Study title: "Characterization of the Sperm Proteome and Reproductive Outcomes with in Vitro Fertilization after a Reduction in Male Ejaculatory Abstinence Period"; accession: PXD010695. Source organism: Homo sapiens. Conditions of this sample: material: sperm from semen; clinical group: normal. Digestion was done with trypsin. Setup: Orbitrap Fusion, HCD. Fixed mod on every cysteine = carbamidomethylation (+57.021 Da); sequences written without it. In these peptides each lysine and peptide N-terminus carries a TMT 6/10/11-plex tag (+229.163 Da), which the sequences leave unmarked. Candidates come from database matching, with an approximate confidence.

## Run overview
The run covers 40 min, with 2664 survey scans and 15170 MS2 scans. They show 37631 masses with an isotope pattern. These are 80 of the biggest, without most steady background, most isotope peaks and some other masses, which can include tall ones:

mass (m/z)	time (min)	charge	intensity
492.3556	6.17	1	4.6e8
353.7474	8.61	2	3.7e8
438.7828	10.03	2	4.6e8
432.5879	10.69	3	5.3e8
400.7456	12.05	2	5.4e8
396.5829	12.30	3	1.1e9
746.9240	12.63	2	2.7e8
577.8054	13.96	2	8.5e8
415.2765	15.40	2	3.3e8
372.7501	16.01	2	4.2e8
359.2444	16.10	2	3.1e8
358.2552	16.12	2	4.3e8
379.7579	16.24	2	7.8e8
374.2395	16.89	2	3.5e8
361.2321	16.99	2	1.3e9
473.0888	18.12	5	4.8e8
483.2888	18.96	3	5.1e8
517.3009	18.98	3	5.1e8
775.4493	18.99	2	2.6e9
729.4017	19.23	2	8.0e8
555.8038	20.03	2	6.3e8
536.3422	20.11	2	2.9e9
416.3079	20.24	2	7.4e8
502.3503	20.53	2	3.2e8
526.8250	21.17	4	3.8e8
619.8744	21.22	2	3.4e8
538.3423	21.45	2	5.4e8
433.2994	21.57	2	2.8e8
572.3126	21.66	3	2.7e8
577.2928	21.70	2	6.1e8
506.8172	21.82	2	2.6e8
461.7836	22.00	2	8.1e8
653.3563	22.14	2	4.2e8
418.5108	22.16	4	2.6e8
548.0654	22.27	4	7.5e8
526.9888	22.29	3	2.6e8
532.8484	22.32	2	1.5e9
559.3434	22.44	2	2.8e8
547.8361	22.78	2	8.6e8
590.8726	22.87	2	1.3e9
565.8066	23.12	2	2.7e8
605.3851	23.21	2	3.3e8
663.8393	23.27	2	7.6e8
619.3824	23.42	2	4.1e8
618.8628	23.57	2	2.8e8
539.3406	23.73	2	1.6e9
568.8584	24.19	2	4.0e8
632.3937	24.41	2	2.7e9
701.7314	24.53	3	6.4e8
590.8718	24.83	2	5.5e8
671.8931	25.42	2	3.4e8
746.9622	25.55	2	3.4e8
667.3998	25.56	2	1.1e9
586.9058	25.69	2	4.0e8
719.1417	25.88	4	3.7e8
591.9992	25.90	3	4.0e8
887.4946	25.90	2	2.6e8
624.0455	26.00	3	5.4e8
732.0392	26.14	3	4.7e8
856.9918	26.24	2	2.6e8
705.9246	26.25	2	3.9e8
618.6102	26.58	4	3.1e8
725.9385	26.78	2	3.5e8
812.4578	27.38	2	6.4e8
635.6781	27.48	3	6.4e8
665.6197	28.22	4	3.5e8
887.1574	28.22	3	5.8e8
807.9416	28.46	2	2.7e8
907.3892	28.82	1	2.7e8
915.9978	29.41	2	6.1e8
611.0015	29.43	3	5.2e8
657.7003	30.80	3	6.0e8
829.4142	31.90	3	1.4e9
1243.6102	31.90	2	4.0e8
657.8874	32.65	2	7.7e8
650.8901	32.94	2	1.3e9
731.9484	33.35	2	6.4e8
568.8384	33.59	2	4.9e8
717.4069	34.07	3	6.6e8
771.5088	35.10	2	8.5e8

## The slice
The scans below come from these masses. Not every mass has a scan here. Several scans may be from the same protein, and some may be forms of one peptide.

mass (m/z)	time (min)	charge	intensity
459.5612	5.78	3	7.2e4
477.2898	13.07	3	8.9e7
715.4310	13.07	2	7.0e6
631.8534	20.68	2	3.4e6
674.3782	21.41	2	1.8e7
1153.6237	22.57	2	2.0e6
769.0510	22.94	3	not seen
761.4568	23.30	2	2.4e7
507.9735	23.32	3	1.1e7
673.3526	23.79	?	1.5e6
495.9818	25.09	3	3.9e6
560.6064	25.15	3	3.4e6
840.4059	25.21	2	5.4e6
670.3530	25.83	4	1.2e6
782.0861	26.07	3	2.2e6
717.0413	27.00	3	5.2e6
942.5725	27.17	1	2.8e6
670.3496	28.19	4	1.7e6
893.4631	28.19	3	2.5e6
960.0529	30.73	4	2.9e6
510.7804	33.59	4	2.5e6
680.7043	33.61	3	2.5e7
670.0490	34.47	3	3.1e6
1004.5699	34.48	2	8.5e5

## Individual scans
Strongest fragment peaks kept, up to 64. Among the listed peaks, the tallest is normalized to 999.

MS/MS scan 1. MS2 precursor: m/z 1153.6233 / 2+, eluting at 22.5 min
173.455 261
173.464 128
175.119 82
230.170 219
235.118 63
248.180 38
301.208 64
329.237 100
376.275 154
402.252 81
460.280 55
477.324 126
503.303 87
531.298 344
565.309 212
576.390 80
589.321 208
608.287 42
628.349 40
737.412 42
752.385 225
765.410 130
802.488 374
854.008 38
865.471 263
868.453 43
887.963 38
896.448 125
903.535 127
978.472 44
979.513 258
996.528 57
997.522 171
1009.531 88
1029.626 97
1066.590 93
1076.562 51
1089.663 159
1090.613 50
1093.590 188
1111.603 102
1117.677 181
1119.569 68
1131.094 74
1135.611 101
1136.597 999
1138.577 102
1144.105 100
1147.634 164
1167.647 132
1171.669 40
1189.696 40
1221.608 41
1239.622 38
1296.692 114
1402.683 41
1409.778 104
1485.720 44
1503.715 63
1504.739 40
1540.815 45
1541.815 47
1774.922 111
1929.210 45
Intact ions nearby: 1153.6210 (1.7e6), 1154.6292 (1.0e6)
ID: ATEPHMLETYTPEVTK via the M+1 peak, probability 0.90
What each peak is: {"intact tag": 230.170, "b1": 301.208, "y1": 376.275, "b2": 402.252, "y2": 477.324, "a3": 503.303, "b3": 531.298, "y3": 576.390, "int PHMLE": 608.287, "b4": 628.349, "a5": 737.412, "b5": 765.410, "y5": 802.488, "a6": 868.453, "y13^2+": 887.963, "b6": 896.448, "y6": 903.535, "b7": 1009.531, "y7": 1066.590, "b8": 1138.577, "prec-18^2+": 1144.105, "y8": 1167.647, "b9-18": 1221.608, "b9": 1239.622, "y9": 1296.692, "b10": 1402.683, "y10": 1409.778, "b11-18": 1485.720, "y11": 1540.815, "y11 iso1": 1541.815, "y13": 1774.922}

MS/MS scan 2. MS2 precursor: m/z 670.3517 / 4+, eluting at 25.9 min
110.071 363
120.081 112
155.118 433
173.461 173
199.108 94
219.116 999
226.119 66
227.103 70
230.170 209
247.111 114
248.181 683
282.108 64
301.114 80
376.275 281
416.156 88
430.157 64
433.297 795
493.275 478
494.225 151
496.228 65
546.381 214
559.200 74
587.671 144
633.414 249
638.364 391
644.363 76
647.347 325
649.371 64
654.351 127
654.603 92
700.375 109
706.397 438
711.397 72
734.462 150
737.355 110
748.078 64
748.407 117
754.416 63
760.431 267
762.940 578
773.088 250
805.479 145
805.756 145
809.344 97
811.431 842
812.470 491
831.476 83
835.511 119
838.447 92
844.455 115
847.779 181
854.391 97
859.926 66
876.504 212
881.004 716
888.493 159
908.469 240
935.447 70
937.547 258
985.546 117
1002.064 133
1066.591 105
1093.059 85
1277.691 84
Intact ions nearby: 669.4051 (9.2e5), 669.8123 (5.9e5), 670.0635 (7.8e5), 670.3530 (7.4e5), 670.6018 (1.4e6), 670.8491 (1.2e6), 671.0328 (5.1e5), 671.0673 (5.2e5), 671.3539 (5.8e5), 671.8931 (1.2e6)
ID: M(+15.99)VN(+0.98)GQEELHVISMETTSIGK, probability 0.55 or M(+15.99)VNGQ(+0.98)EELHVISMETTSIGK, probability 0.20 or M(+15.99)VNGQEELHVISMETTSIGK via the M+1 peak, probability 0.15
What each peak is, assuming the first: {"immonium H": 110.071, "intact tag": 230.170, "y1": 376.275, "y2": 433.297, "y3": 546.381, "y4": 633.414, "prec-64^4+": 654.351, "prec-64^4+ iso1": 654.603, "y5": 734.462, "y6": 835.511, "y18-18^2+": 1093.059, "y10-18": 1277.691}

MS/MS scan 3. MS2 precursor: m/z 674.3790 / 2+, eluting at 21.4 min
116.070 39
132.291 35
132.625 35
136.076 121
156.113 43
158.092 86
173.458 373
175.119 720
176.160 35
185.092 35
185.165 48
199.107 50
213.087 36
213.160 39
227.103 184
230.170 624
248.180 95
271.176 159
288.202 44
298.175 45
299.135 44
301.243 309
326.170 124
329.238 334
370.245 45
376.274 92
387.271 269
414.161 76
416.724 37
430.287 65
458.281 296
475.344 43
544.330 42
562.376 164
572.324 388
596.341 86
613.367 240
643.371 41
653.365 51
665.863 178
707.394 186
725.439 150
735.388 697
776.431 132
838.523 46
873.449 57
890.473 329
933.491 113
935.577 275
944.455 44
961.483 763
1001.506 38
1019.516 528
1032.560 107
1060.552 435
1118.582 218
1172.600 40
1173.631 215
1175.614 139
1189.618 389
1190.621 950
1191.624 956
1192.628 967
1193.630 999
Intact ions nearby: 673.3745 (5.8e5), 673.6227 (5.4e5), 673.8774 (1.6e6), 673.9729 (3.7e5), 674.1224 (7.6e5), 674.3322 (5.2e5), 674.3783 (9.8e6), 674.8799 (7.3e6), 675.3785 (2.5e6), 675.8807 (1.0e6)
ID: VENYPEVIR, probability 0.99
What each peak is: {"immonium Y": 136.076, "y1-17": 158.092, "y1": 175.119, "int VI-28": 185.165, "int PE-28": 199.107, "int VI": 213.160, "int PE": 227.103, "intact tag": 230.170, "y2-17": 271.176, "y2": 288.202, "a1": 301.243, "int PEV": 326.170, "b1": 329.238, "y3-17": 370.245, "y3": 387.271, "a2": 430.287, "b2": 458.281, "a3": 544.330, "b3": 572.324, "y5-17": 596.341, "y5": 613.367, "prec-17^2+": 665.863, "a4": 707.394, "b4": 735.388, "y6": 776.431, "y7-17": 873.449, "y7": 890.473, "a6": 933.491, "b6-17": 944.455, "b6": 961.483, "y8-18": 1001.506, "y8": 1019.516, "a7": 1032.560, "b7": 1060.552, "b8": 1173.631}

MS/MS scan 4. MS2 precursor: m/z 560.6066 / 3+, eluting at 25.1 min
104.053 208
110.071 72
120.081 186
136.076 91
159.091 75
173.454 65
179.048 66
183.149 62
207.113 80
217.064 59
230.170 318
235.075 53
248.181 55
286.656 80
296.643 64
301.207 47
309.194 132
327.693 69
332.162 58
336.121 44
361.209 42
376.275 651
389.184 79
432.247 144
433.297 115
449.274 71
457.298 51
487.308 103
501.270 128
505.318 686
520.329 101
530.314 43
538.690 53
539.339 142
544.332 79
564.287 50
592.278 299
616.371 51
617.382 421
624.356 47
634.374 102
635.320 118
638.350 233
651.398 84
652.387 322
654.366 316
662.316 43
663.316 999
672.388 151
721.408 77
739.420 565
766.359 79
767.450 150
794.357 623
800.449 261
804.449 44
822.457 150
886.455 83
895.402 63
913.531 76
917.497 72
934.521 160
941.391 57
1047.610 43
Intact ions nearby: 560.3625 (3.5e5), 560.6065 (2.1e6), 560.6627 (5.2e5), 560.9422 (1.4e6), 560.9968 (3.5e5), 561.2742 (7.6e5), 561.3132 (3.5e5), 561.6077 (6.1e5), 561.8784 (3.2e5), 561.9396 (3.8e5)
ID: AMCAMM(+15.99)SFEK, probability 0.99
What each peak is: {"immonium M": 104.053, "immonium F": 120.081, "int M(+15.99)S-18": 217.064, "intact tag": 230.170, "int M(+15.99)S": 235.075, "b1": 301.207, "y4-18^2+": 361.209, "y1": 376.275, "b2": 432.247, "y2-18": 487.308, "y2": 505.318, "a3": 564.287, "b3": 592.278, "y3-18": 634.374, "a4": 635.320, "y3": 652.387, "b4": 663.316, "y4-18": 721.408, "y4": 739.420, "a5": 766.359, "b5": 794.357, "y5-64": 822.457, "y5": 886.455, "b6": 941.391}

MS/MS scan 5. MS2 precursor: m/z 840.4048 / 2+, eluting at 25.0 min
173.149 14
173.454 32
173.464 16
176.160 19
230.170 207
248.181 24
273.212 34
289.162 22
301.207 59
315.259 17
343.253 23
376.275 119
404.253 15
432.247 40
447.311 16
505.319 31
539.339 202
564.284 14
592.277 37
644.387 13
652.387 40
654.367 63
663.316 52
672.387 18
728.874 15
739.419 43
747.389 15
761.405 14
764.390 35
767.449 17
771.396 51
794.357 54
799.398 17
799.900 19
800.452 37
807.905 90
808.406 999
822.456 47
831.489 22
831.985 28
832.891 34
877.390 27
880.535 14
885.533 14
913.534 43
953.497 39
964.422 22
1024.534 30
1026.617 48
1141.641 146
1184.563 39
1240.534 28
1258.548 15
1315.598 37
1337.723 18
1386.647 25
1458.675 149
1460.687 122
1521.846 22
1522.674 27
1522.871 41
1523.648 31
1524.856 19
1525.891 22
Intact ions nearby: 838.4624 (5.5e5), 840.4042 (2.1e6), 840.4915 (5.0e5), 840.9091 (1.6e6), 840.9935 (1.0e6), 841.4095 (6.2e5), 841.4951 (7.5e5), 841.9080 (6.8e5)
Same neutral mass as scan 4, at another charge and at about the same time. The peaks in common include that scan's b2, b3, b4, b5, y1, y2, y3 and y4.
ID: AMCAMM(+15.99)SFEK, probability 0.90
What each peak is: {"intact tag": 230.170, "a1": 273.212, "b1": 301.207, "y1": 376.275, "a2": 404.253, "b2": 432.247, "y2": 505.319, "a3": 564.284, "b3": 592.277, "y3": 652.387, "b4": 663.316, "y4": 739.419, "b5": 794.357, "prec-64^2+": 808.406, "y5-64": 822.456, "b6-64": 877.390, "y6-64": 953.497, "b7-64": 964.422, "y7-64": 1024.534, "y8-64": 1184.563, "b9-64": 1240.534, "y9-64": 1315.598}

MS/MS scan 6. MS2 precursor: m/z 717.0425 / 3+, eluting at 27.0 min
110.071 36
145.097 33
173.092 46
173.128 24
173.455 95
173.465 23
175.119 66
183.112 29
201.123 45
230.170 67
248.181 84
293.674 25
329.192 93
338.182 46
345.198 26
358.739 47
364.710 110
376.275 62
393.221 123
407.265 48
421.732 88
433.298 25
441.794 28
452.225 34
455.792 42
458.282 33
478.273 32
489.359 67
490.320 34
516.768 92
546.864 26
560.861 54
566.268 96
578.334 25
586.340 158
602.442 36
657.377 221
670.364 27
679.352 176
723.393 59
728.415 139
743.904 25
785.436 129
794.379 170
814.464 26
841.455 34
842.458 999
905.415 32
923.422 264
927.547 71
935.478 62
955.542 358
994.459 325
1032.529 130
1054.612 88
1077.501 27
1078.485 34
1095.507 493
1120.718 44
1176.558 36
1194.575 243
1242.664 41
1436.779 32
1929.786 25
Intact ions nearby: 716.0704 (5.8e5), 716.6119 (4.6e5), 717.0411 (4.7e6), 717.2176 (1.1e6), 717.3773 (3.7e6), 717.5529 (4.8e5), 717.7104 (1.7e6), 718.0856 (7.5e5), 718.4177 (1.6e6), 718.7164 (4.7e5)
ID: DIQAAGGIVTAEDLNNYR, probability 0.99
What each peak is: {"int TA-28": 145.097, "int TA": 173.092, "int VT-28": 173.128, "y1": 175.119, "int VT-18": 183.112, "int VT": 201.123, "intact tag": 230.170, "y2": 338.182, "b1": 345.198, "y3": 452.225, "b2": 458.282, "y4": 566.268, "b3": 586.340, "b4": 657.377, "y5": 679.352, "b5": 728.415, "b6": 785.436, "y6": 794.379, "a7": 814.464, "b7": 842.458, "y7-18": 905.415, "y7": 923.422, "a8": 927.547, "b8": 955.542, "y8": 994.459, "b9": 1054.612, "y9-18": 1077.501, "y9-17": 1078.485, "y9": 1095.507, "y10-18": 1176.558, "y10": 1194.575}

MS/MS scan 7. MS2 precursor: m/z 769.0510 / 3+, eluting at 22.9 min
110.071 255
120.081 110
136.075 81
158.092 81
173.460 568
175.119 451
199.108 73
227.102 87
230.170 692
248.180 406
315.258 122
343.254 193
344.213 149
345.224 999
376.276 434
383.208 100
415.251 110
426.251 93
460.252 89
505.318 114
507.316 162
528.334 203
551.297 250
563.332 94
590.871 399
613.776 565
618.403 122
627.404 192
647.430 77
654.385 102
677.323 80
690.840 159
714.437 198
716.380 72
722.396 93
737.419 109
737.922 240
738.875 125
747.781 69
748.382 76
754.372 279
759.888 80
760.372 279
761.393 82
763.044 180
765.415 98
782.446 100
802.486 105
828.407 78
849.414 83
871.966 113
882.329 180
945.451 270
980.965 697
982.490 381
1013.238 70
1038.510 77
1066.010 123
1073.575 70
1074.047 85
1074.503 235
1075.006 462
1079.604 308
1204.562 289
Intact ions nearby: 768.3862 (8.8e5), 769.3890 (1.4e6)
ID: NALVSHLDGTTPVCEDIGR with a sodium ion in place of a proton (+21.982 Da) (unlocalised), probability 0.90
What each peak is: {"immonium H": 110.071, "y1-17": 158.092, "y1": 175.119, "intact tag": 230.170, "b1": 344.213, "y3": 345.224, "b2": 415.251, "b6^2+": 426.251, "y4": 460.252, "b3": 528.334, "b8^2+": 551.297, "b4": 627.404, "b5": 714.437, "prec-18^3+": 763.044, "y8": 945.451, "b16^2+": 980.965, "b18^2+": 1066.010, "y11": 1204.562}

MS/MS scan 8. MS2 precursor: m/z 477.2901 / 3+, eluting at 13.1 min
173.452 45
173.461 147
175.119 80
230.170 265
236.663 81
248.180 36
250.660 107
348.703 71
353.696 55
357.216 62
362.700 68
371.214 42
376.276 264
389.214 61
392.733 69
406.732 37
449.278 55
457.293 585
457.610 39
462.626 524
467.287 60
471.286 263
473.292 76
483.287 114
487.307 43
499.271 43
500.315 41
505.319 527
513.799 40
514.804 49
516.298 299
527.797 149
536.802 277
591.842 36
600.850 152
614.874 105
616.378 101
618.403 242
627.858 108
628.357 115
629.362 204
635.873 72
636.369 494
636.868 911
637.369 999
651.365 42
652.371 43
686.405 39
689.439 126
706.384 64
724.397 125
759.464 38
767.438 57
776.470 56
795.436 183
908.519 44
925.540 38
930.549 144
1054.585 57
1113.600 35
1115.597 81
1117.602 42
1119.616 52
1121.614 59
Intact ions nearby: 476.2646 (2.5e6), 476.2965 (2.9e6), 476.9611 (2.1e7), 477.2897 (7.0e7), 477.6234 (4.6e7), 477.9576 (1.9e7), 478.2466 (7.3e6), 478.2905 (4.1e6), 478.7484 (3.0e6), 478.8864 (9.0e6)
ID: NRPGSALEK, probability 0.99
What each peak is: {"intact tag": 230.170, "b2^2+": 250.660, "b5-17^2+": 362.700, "b5^2+": 371.214, "y1": 376.276, "b6^2+": 406.732, "prec-18^3+": 471.286, "b2-17": 483.287, "y2-18": 487.307, "b2": 500.315, "y2": 505.319, "b8^2+": 527.797, "y3": 618.403, "y4": 689.439, "b5-17": 724.397, "y5": 776.470, "b6-17": 795.436, "b7-17": 908.519, "b7": 925.540, "y7": 930.549, "b8": 1054.585}

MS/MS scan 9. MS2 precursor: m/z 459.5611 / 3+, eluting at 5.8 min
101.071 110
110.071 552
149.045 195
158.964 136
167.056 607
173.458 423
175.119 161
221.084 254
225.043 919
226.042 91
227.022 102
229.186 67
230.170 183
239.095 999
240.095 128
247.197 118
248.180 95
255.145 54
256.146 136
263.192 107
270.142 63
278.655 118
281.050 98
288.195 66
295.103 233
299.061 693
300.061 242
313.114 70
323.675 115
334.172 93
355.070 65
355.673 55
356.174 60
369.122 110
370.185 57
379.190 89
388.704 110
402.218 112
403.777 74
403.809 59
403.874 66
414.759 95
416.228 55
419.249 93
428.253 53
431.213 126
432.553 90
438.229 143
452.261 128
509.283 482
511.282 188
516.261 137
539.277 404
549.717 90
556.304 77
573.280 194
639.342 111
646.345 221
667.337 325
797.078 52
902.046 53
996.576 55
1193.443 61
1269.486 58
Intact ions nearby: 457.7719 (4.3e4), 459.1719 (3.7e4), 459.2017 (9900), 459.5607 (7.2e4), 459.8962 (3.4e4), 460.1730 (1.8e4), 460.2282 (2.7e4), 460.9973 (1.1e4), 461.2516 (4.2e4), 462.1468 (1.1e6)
ID: DGHQHGPM(+15.99)PR, probability 0.99
What each peak is: {"immonium Q": 101.071, "immonium H": 110.071, "y1": 175.119, "intact tag": 230.170, "y2-17": 255.145, "b3^2+": 270.142, "y6-64^2+": 323.675, "b4^2+": 334.172, "y6^2+": 355.673, "b2": 402.218, "b6^2+": 431.213, "prec-64^3+": 438.229, "y4-64": 452.261, "y5-64": 509.283, "a3": 511.282, "y4": 516.261, "b3": 539.277, "y5": 573.280, "a4": 639.342, "y6-64": 646.345, "b4": 667.337}

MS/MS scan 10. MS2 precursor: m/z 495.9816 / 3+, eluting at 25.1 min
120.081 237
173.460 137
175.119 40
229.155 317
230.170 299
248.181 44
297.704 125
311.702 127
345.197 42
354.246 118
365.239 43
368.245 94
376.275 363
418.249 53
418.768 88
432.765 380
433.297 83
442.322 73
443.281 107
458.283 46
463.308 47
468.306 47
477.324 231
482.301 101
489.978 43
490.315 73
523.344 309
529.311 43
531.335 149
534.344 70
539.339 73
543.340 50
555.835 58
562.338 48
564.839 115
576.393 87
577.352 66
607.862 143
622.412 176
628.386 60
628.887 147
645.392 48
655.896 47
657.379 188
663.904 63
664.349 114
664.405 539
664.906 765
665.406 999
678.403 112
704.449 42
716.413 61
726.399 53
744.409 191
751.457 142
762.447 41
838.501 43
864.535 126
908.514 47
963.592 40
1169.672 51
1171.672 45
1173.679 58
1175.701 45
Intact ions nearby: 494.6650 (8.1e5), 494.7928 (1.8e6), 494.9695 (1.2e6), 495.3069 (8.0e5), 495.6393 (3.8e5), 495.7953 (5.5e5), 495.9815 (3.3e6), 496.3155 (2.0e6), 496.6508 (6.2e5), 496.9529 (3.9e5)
ID: VHREVIFK, probability 0.85 or something else, probability 0.15
What each peak is: {"immonium F": 120.081, "intact tag": 230.170, "b3^2+": 311.702, "y4^2+": 368.245, "y1": 376.275, "y5^2+": 432.765, "b6^2+": 482.301, "prec-18^3+": 489.978, "prec-18^3+ iso1": 490.315, "y2": 523.344, "b7^2+": 555.835, "y5": 864.535, "b6": 963.592}
Further peaks fit a co-eluting peptide: STLFTQVTK (3+, m/z 494.97): b2 418.249, y2 477.324, b3 531.335, y3 576.393, b4 678.403, y4 704.449

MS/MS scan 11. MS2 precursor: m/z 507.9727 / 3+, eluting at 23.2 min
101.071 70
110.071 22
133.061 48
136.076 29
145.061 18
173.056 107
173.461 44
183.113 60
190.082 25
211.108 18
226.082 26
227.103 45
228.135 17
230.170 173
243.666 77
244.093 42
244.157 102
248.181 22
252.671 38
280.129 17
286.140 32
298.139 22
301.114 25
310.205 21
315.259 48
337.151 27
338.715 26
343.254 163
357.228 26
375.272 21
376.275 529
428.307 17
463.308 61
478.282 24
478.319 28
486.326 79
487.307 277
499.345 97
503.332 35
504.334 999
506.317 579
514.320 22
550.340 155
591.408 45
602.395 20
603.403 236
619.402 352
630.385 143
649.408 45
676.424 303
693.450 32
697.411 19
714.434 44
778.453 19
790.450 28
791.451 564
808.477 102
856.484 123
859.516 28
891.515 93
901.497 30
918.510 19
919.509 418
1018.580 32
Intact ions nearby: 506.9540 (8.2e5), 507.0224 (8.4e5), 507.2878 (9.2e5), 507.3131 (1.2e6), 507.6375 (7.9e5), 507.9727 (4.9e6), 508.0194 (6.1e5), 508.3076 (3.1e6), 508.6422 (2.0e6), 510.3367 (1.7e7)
ID: IYIGDQVQK, probability 0.99
What each peak is: {"immonium Q": 101.071, "immonium Y": 136.076, "int GD-28": 145.061, "int GD": 173.056, "int QV": 228.135, "intact tag": 230.170, "int DQ": 244.093, "y2-17^2+": 244.157, "y2^2+": 252.671, "int IGD": 286.140, "int GDQ": 301.114, "a1": 315.259, "b1": 343.254, "y1": 376.275, "a2": 478.319, "y2-18": 486.326, "y2-17": 487.307, "y2": 504.334, "b2": 506.317, "a3": 591.408, "y3": 603.403, "b3": 619.402, "b4": 676.424, "y4-17": 714.434, "b5": 791.451, "a6": 891.515, "b6-18": 901.497, "b6": 919.509, "b7": 1018.580}

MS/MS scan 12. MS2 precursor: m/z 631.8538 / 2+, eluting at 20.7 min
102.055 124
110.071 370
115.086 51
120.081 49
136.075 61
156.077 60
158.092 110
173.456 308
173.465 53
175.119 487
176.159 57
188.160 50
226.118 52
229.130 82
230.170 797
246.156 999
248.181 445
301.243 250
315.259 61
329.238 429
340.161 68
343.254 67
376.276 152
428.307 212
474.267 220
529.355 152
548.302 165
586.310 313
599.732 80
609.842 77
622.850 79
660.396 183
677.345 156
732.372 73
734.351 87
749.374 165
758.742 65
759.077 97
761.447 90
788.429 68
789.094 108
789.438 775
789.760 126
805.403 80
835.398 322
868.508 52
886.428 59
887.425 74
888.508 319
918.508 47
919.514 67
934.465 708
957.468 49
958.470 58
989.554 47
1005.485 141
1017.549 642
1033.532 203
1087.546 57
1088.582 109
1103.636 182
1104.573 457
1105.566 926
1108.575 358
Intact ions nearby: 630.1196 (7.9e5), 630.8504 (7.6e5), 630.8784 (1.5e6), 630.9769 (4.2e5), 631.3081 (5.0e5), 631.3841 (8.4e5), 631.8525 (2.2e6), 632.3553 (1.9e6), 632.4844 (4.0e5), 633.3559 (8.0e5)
ID: VVTMEVEAR, probability 0.99
What each peak is: {"immonium E": 102.055, "y1-17": 158.092, "y1": 175.119, "y2-17": 229.130, "intact tag": 230.170, "y2": 246.156, "a1": 301.243, "b1": 329.238, "b2": 428.307, "y4": 474.267, "b3": 529.355, "prec-18^2+": 622.850, "b4": 660.396, "y6": 734.351, "a5": 761.447, "b5": 789.438, "y7": 835.398, "b6": 888.508, "y8": 934.465, "a7": 989.554, "b7": 1017.549, "b8": 1088.582}

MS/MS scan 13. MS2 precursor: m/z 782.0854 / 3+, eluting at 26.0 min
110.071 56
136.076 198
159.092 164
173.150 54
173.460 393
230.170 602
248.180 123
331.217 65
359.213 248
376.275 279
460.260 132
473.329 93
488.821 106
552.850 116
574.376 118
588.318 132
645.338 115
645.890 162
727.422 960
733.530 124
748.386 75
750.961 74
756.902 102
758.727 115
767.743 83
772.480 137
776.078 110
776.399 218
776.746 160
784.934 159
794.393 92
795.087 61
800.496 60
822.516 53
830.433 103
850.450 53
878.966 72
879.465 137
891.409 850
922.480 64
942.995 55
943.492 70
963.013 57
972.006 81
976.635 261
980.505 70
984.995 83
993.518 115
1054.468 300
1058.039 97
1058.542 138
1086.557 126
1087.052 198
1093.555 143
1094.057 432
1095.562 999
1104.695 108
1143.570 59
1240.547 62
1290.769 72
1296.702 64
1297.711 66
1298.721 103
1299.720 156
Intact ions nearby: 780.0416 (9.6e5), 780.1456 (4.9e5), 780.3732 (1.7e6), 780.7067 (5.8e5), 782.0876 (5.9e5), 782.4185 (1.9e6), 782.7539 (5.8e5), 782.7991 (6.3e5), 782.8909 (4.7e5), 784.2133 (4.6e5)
ID: ETQGMN(+0.98)YWQGWKK, probability 0.99
What each peak is: {"immonium Y": 136.076, "immonium W": 159.092, "intact tag": 230.170, "a1": 331.217, "b1": 359.213, "y1": 376.275, "b2": 460.260, "y4^2+": 488.821, "y5^2+": 552.850, "b3": 588.318, "b4": 645.338, "y6^2+": 645.890, "y7^2+": 727.422, "y2": 733.530, "prec-18^3+": 776.078, "y8^2+": 784.934, "y9^2+": 850.450, "y10^2+": 878.966, "y10^2+ iso1": 879.465, "b6": 891.409, "y11^2+": 942.995, "y11^2+ iso1": 943.492, "y4": 976.635, "b12^2+": 984.995, "y12^2+": 993.518, "b7": 1054.468, "y5": 1104.695, "b8": 1240.547, "y6": 1290.769}

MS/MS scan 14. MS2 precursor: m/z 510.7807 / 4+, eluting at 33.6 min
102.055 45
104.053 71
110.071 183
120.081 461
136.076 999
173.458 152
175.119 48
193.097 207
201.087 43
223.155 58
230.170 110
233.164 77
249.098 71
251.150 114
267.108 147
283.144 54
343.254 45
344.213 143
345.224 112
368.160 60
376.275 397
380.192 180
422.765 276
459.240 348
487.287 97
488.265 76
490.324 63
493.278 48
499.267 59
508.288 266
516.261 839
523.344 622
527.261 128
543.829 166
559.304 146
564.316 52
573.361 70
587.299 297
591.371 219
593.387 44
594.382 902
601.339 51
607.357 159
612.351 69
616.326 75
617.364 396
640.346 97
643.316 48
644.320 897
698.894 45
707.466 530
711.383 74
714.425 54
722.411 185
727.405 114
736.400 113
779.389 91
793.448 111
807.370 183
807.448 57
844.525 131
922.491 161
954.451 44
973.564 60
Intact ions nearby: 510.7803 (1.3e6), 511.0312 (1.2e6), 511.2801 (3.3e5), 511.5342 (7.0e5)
ID: NN(+0.98)GAGYFLEHLAFK, probability 0.99
What each peak is: {"immonium E": 102.055, "immonium H": 110.071, "immonium F": 120.081, "immonium Y": 136.076, "int HL-28": 223.155, "intact tag": 230.170, "int EH-18": 249.098, "int HL": 251.150, "int EH": 267.108, "b1": 344.213, "int GYF": 368.160, "y1": 376.275, "int LEH": 380.192, "y5^2+": 422.765, "b2": 459.240, "y6^2+": 487.287, "a3": 488.265, "int LEHL": 493.278, "b3": 516.261, "y2": 523.344, "int FLEH": 527.261, "y7^2+": 543.829, "a4": 559.304, "b4": 587.299, "y3": 594.382, "a5": 616.326, "y8^2+": 617.364, "b5": 644.320, "y9^2+": 698.894, "y4": 707.466, "y10^2+": 727.405, "y5": 844.525, "b7": 954.451, "y6": 973.564}

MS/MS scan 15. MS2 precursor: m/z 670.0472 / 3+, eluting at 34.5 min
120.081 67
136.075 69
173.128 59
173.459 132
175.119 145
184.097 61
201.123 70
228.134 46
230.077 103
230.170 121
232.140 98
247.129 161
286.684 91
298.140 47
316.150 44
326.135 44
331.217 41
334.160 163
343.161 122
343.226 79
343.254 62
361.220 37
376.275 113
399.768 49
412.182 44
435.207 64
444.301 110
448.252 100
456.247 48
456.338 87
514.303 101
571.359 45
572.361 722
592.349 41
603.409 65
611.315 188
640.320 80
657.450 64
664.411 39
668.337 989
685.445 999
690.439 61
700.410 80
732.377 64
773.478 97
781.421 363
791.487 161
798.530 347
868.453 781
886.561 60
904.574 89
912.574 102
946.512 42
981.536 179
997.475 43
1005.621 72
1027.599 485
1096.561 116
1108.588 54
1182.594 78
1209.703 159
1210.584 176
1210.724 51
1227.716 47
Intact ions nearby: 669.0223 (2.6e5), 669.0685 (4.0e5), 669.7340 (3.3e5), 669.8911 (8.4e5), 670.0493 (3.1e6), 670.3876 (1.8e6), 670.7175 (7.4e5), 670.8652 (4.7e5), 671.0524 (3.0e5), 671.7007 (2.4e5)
ID: TLQLLNDLSIGYSSVR, probability 0.99
What each peak is: {"immonium Y": 136.075, "int LS-28": 173.128, "y1": 175.119, "int LS": 201.123, "int LN": 228.134, "int ND": 230.077, "intact tag": 230.170, "int DLS-18": 298.140, "int DLS": 316.150, "b1": 331.217, "int LND": 343.161, "y3": 361.220, "b2": 444.301, "y4": 448.252, "int LLND": 456.247, "b3": 572.361, "y5": 611.315, "a4": 657.450, "y6": 668.337, "b4": 685.445, "y7": 781.421, "b5": 798.530, "y8": 868.453, "b6": 912.574, "y9": 981.536, "b7": 1027.599, "y10": 1096.561, "b9-18": 1209.703, "b9": 1227.716}

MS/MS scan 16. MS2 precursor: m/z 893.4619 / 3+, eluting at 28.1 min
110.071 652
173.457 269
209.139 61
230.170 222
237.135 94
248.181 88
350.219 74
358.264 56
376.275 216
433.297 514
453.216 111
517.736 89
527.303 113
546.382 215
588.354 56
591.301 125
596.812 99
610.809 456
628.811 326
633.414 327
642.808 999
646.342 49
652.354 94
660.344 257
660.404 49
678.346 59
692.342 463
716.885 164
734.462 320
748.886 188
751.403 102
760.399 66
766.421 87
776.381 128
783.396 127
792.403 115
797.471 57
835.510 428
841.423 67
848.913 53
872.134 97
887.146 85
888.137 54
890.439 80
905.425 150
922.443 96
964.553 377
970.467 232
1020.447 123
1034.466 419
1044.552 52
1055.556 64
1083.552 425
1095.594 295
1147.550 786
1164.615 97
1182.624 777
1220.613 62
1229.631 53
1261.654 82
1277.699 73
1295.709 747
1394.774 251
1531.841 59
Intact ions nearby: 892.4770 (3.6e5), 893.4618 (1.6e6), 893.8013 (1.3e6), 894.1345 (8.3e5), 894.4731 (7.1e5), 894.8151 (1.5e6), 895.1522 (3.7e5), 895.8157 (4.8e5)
ID: M(+15.99)VN(+0.98)GQEELHVISMETTSIGK, probability 0.98
What each peak is: {"immonium H": 110.071, "int HV-28": 209.139, "intact tag": 230.170, "int HV": 237.135, "int LHV": 350.219, "y1-18": 358.264, "y1": 376.275, "y2": 433.297, "b3-64": 527.303, "y3": 546.382, "b3": 591.301, "y4": 633.414, "b9^2+": 642.808, "b10^2+": 692.342, "y5": 734.462, "b11^2+": 748.886, "y12^2+": 766.421, "b5": 776.381, "b12-18^2+": 783.396, "b12^2+": 792.403, "y6": 835.510, "b6-64": 841.423, "b13-18^2+": 848.913, "prec-64^3+": 872.134, "b6": 905.425, "b14^2+": 922.443, "y7": 964.553, "b7-64": 970.467, "b7": 1034.466, "y17^2+": 1044.552, "b8-64": 1083.552, "y8": 1095.594, "b8": 1147.550, "y9-18": 1164.615, "y9": 1182.624, "b9-64": 1220.613, "y10-18": 1277.699, "y10": 1295.709, "y11": 1394.774, "y12": 1531.841}

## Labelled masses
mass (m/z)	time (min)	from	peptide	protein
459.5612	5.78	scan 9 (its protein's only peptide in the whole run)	DGHQHGPM(+15.99)PR	Uncharacterized protein FLJ43738 (Q6ZUG5) (rests on one peptide)
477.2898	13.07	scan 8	NRPGSALEK	UQCRC1
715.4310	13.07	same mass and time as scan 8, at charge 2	NRPGSALEK	UQCRC1
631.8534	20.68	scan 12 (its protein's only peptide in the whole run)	VVTMEVEAR	CPNE1 (rests on one peptide)
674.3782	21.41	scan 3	VENYPEVIR	XPO7
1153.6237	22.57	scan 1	ATEPHMLETYTPEVTK via the M+1 peak	XPO7
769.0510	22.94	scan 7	NALVSHLDGTTPVCEDIGR + a sodium ion in place of a proton (+21.982 Da) (site open)	UQCRC1
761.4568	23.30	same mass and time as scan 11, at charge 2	IYIGDQVQK	XPO7
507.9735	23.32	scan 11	IYIGDQVQK	XPO7
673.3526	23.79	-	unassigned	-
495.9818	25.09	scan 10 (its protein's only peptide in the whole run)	VHREVIFK	C3orf38 (rests on one peptide)
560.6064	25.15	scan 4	AMCAMM(+15.99)SFEK	TGM4
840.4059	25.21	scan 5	AMCAMM(+15.99)SFEK	TGM4
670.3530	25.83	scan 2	M(+15.99)VN(+0.98)GQEELHVISMETTSIGK (uncertain)	TGM4
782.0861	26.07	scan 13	ETQGMN(+0.98)YWQGWKK	LYZL1 (or a close relative)
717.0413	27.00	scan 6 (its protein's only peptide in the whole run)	DIQAAGGIVTAEDLNNYR	GGT1 (or a close relative) (rests on one peptide)
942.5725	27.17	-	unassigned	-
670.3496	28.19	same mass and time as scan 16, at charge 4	M(+15.99)VN(+0.98)GQEELHVISMETTSIGK	TGM4
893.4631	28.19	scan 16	M(+15.99)VN(+0.98)GQEELHVISMETTSIGK	TGM4
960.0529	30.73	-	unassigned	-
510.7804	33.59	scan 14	NN(+0.98)GAGYFLEHLAFK	UQCRC1
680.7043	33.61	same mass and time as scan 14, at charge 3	NN(+0.98)GAGYFLEHLAFK	UQCRC1
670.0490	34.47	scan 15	TLQLLNDLSIGYSSVR	XPO7
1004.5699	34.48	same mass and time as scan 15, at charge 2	TLQLLNDLSIGYSSVR	XPO7

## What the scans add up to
- Scans 1, 3, 11 and 15: 4 peptides of Exportin-7 (XPO7, Q9UIA9). These scans cover residues 349-357, 396-411, 560-568 and 613-628 of its 1087 residues.
- Scans 2, 4, 5 and 16: 2 peptides of Protein-glutamine gamma-glutamyltransferase 4 (TGM4, P49221). These scans cover residues 215-224 and 400-419 of its 684 residues.
- Scans 7, 8 and 14: 3 peptides of Cytochrome b-c1 complex subunit 1, mitochondrial (UQCRC1, P31930). These scans cover residues 86-99, 103-111 and 397-415 of its 480 residues.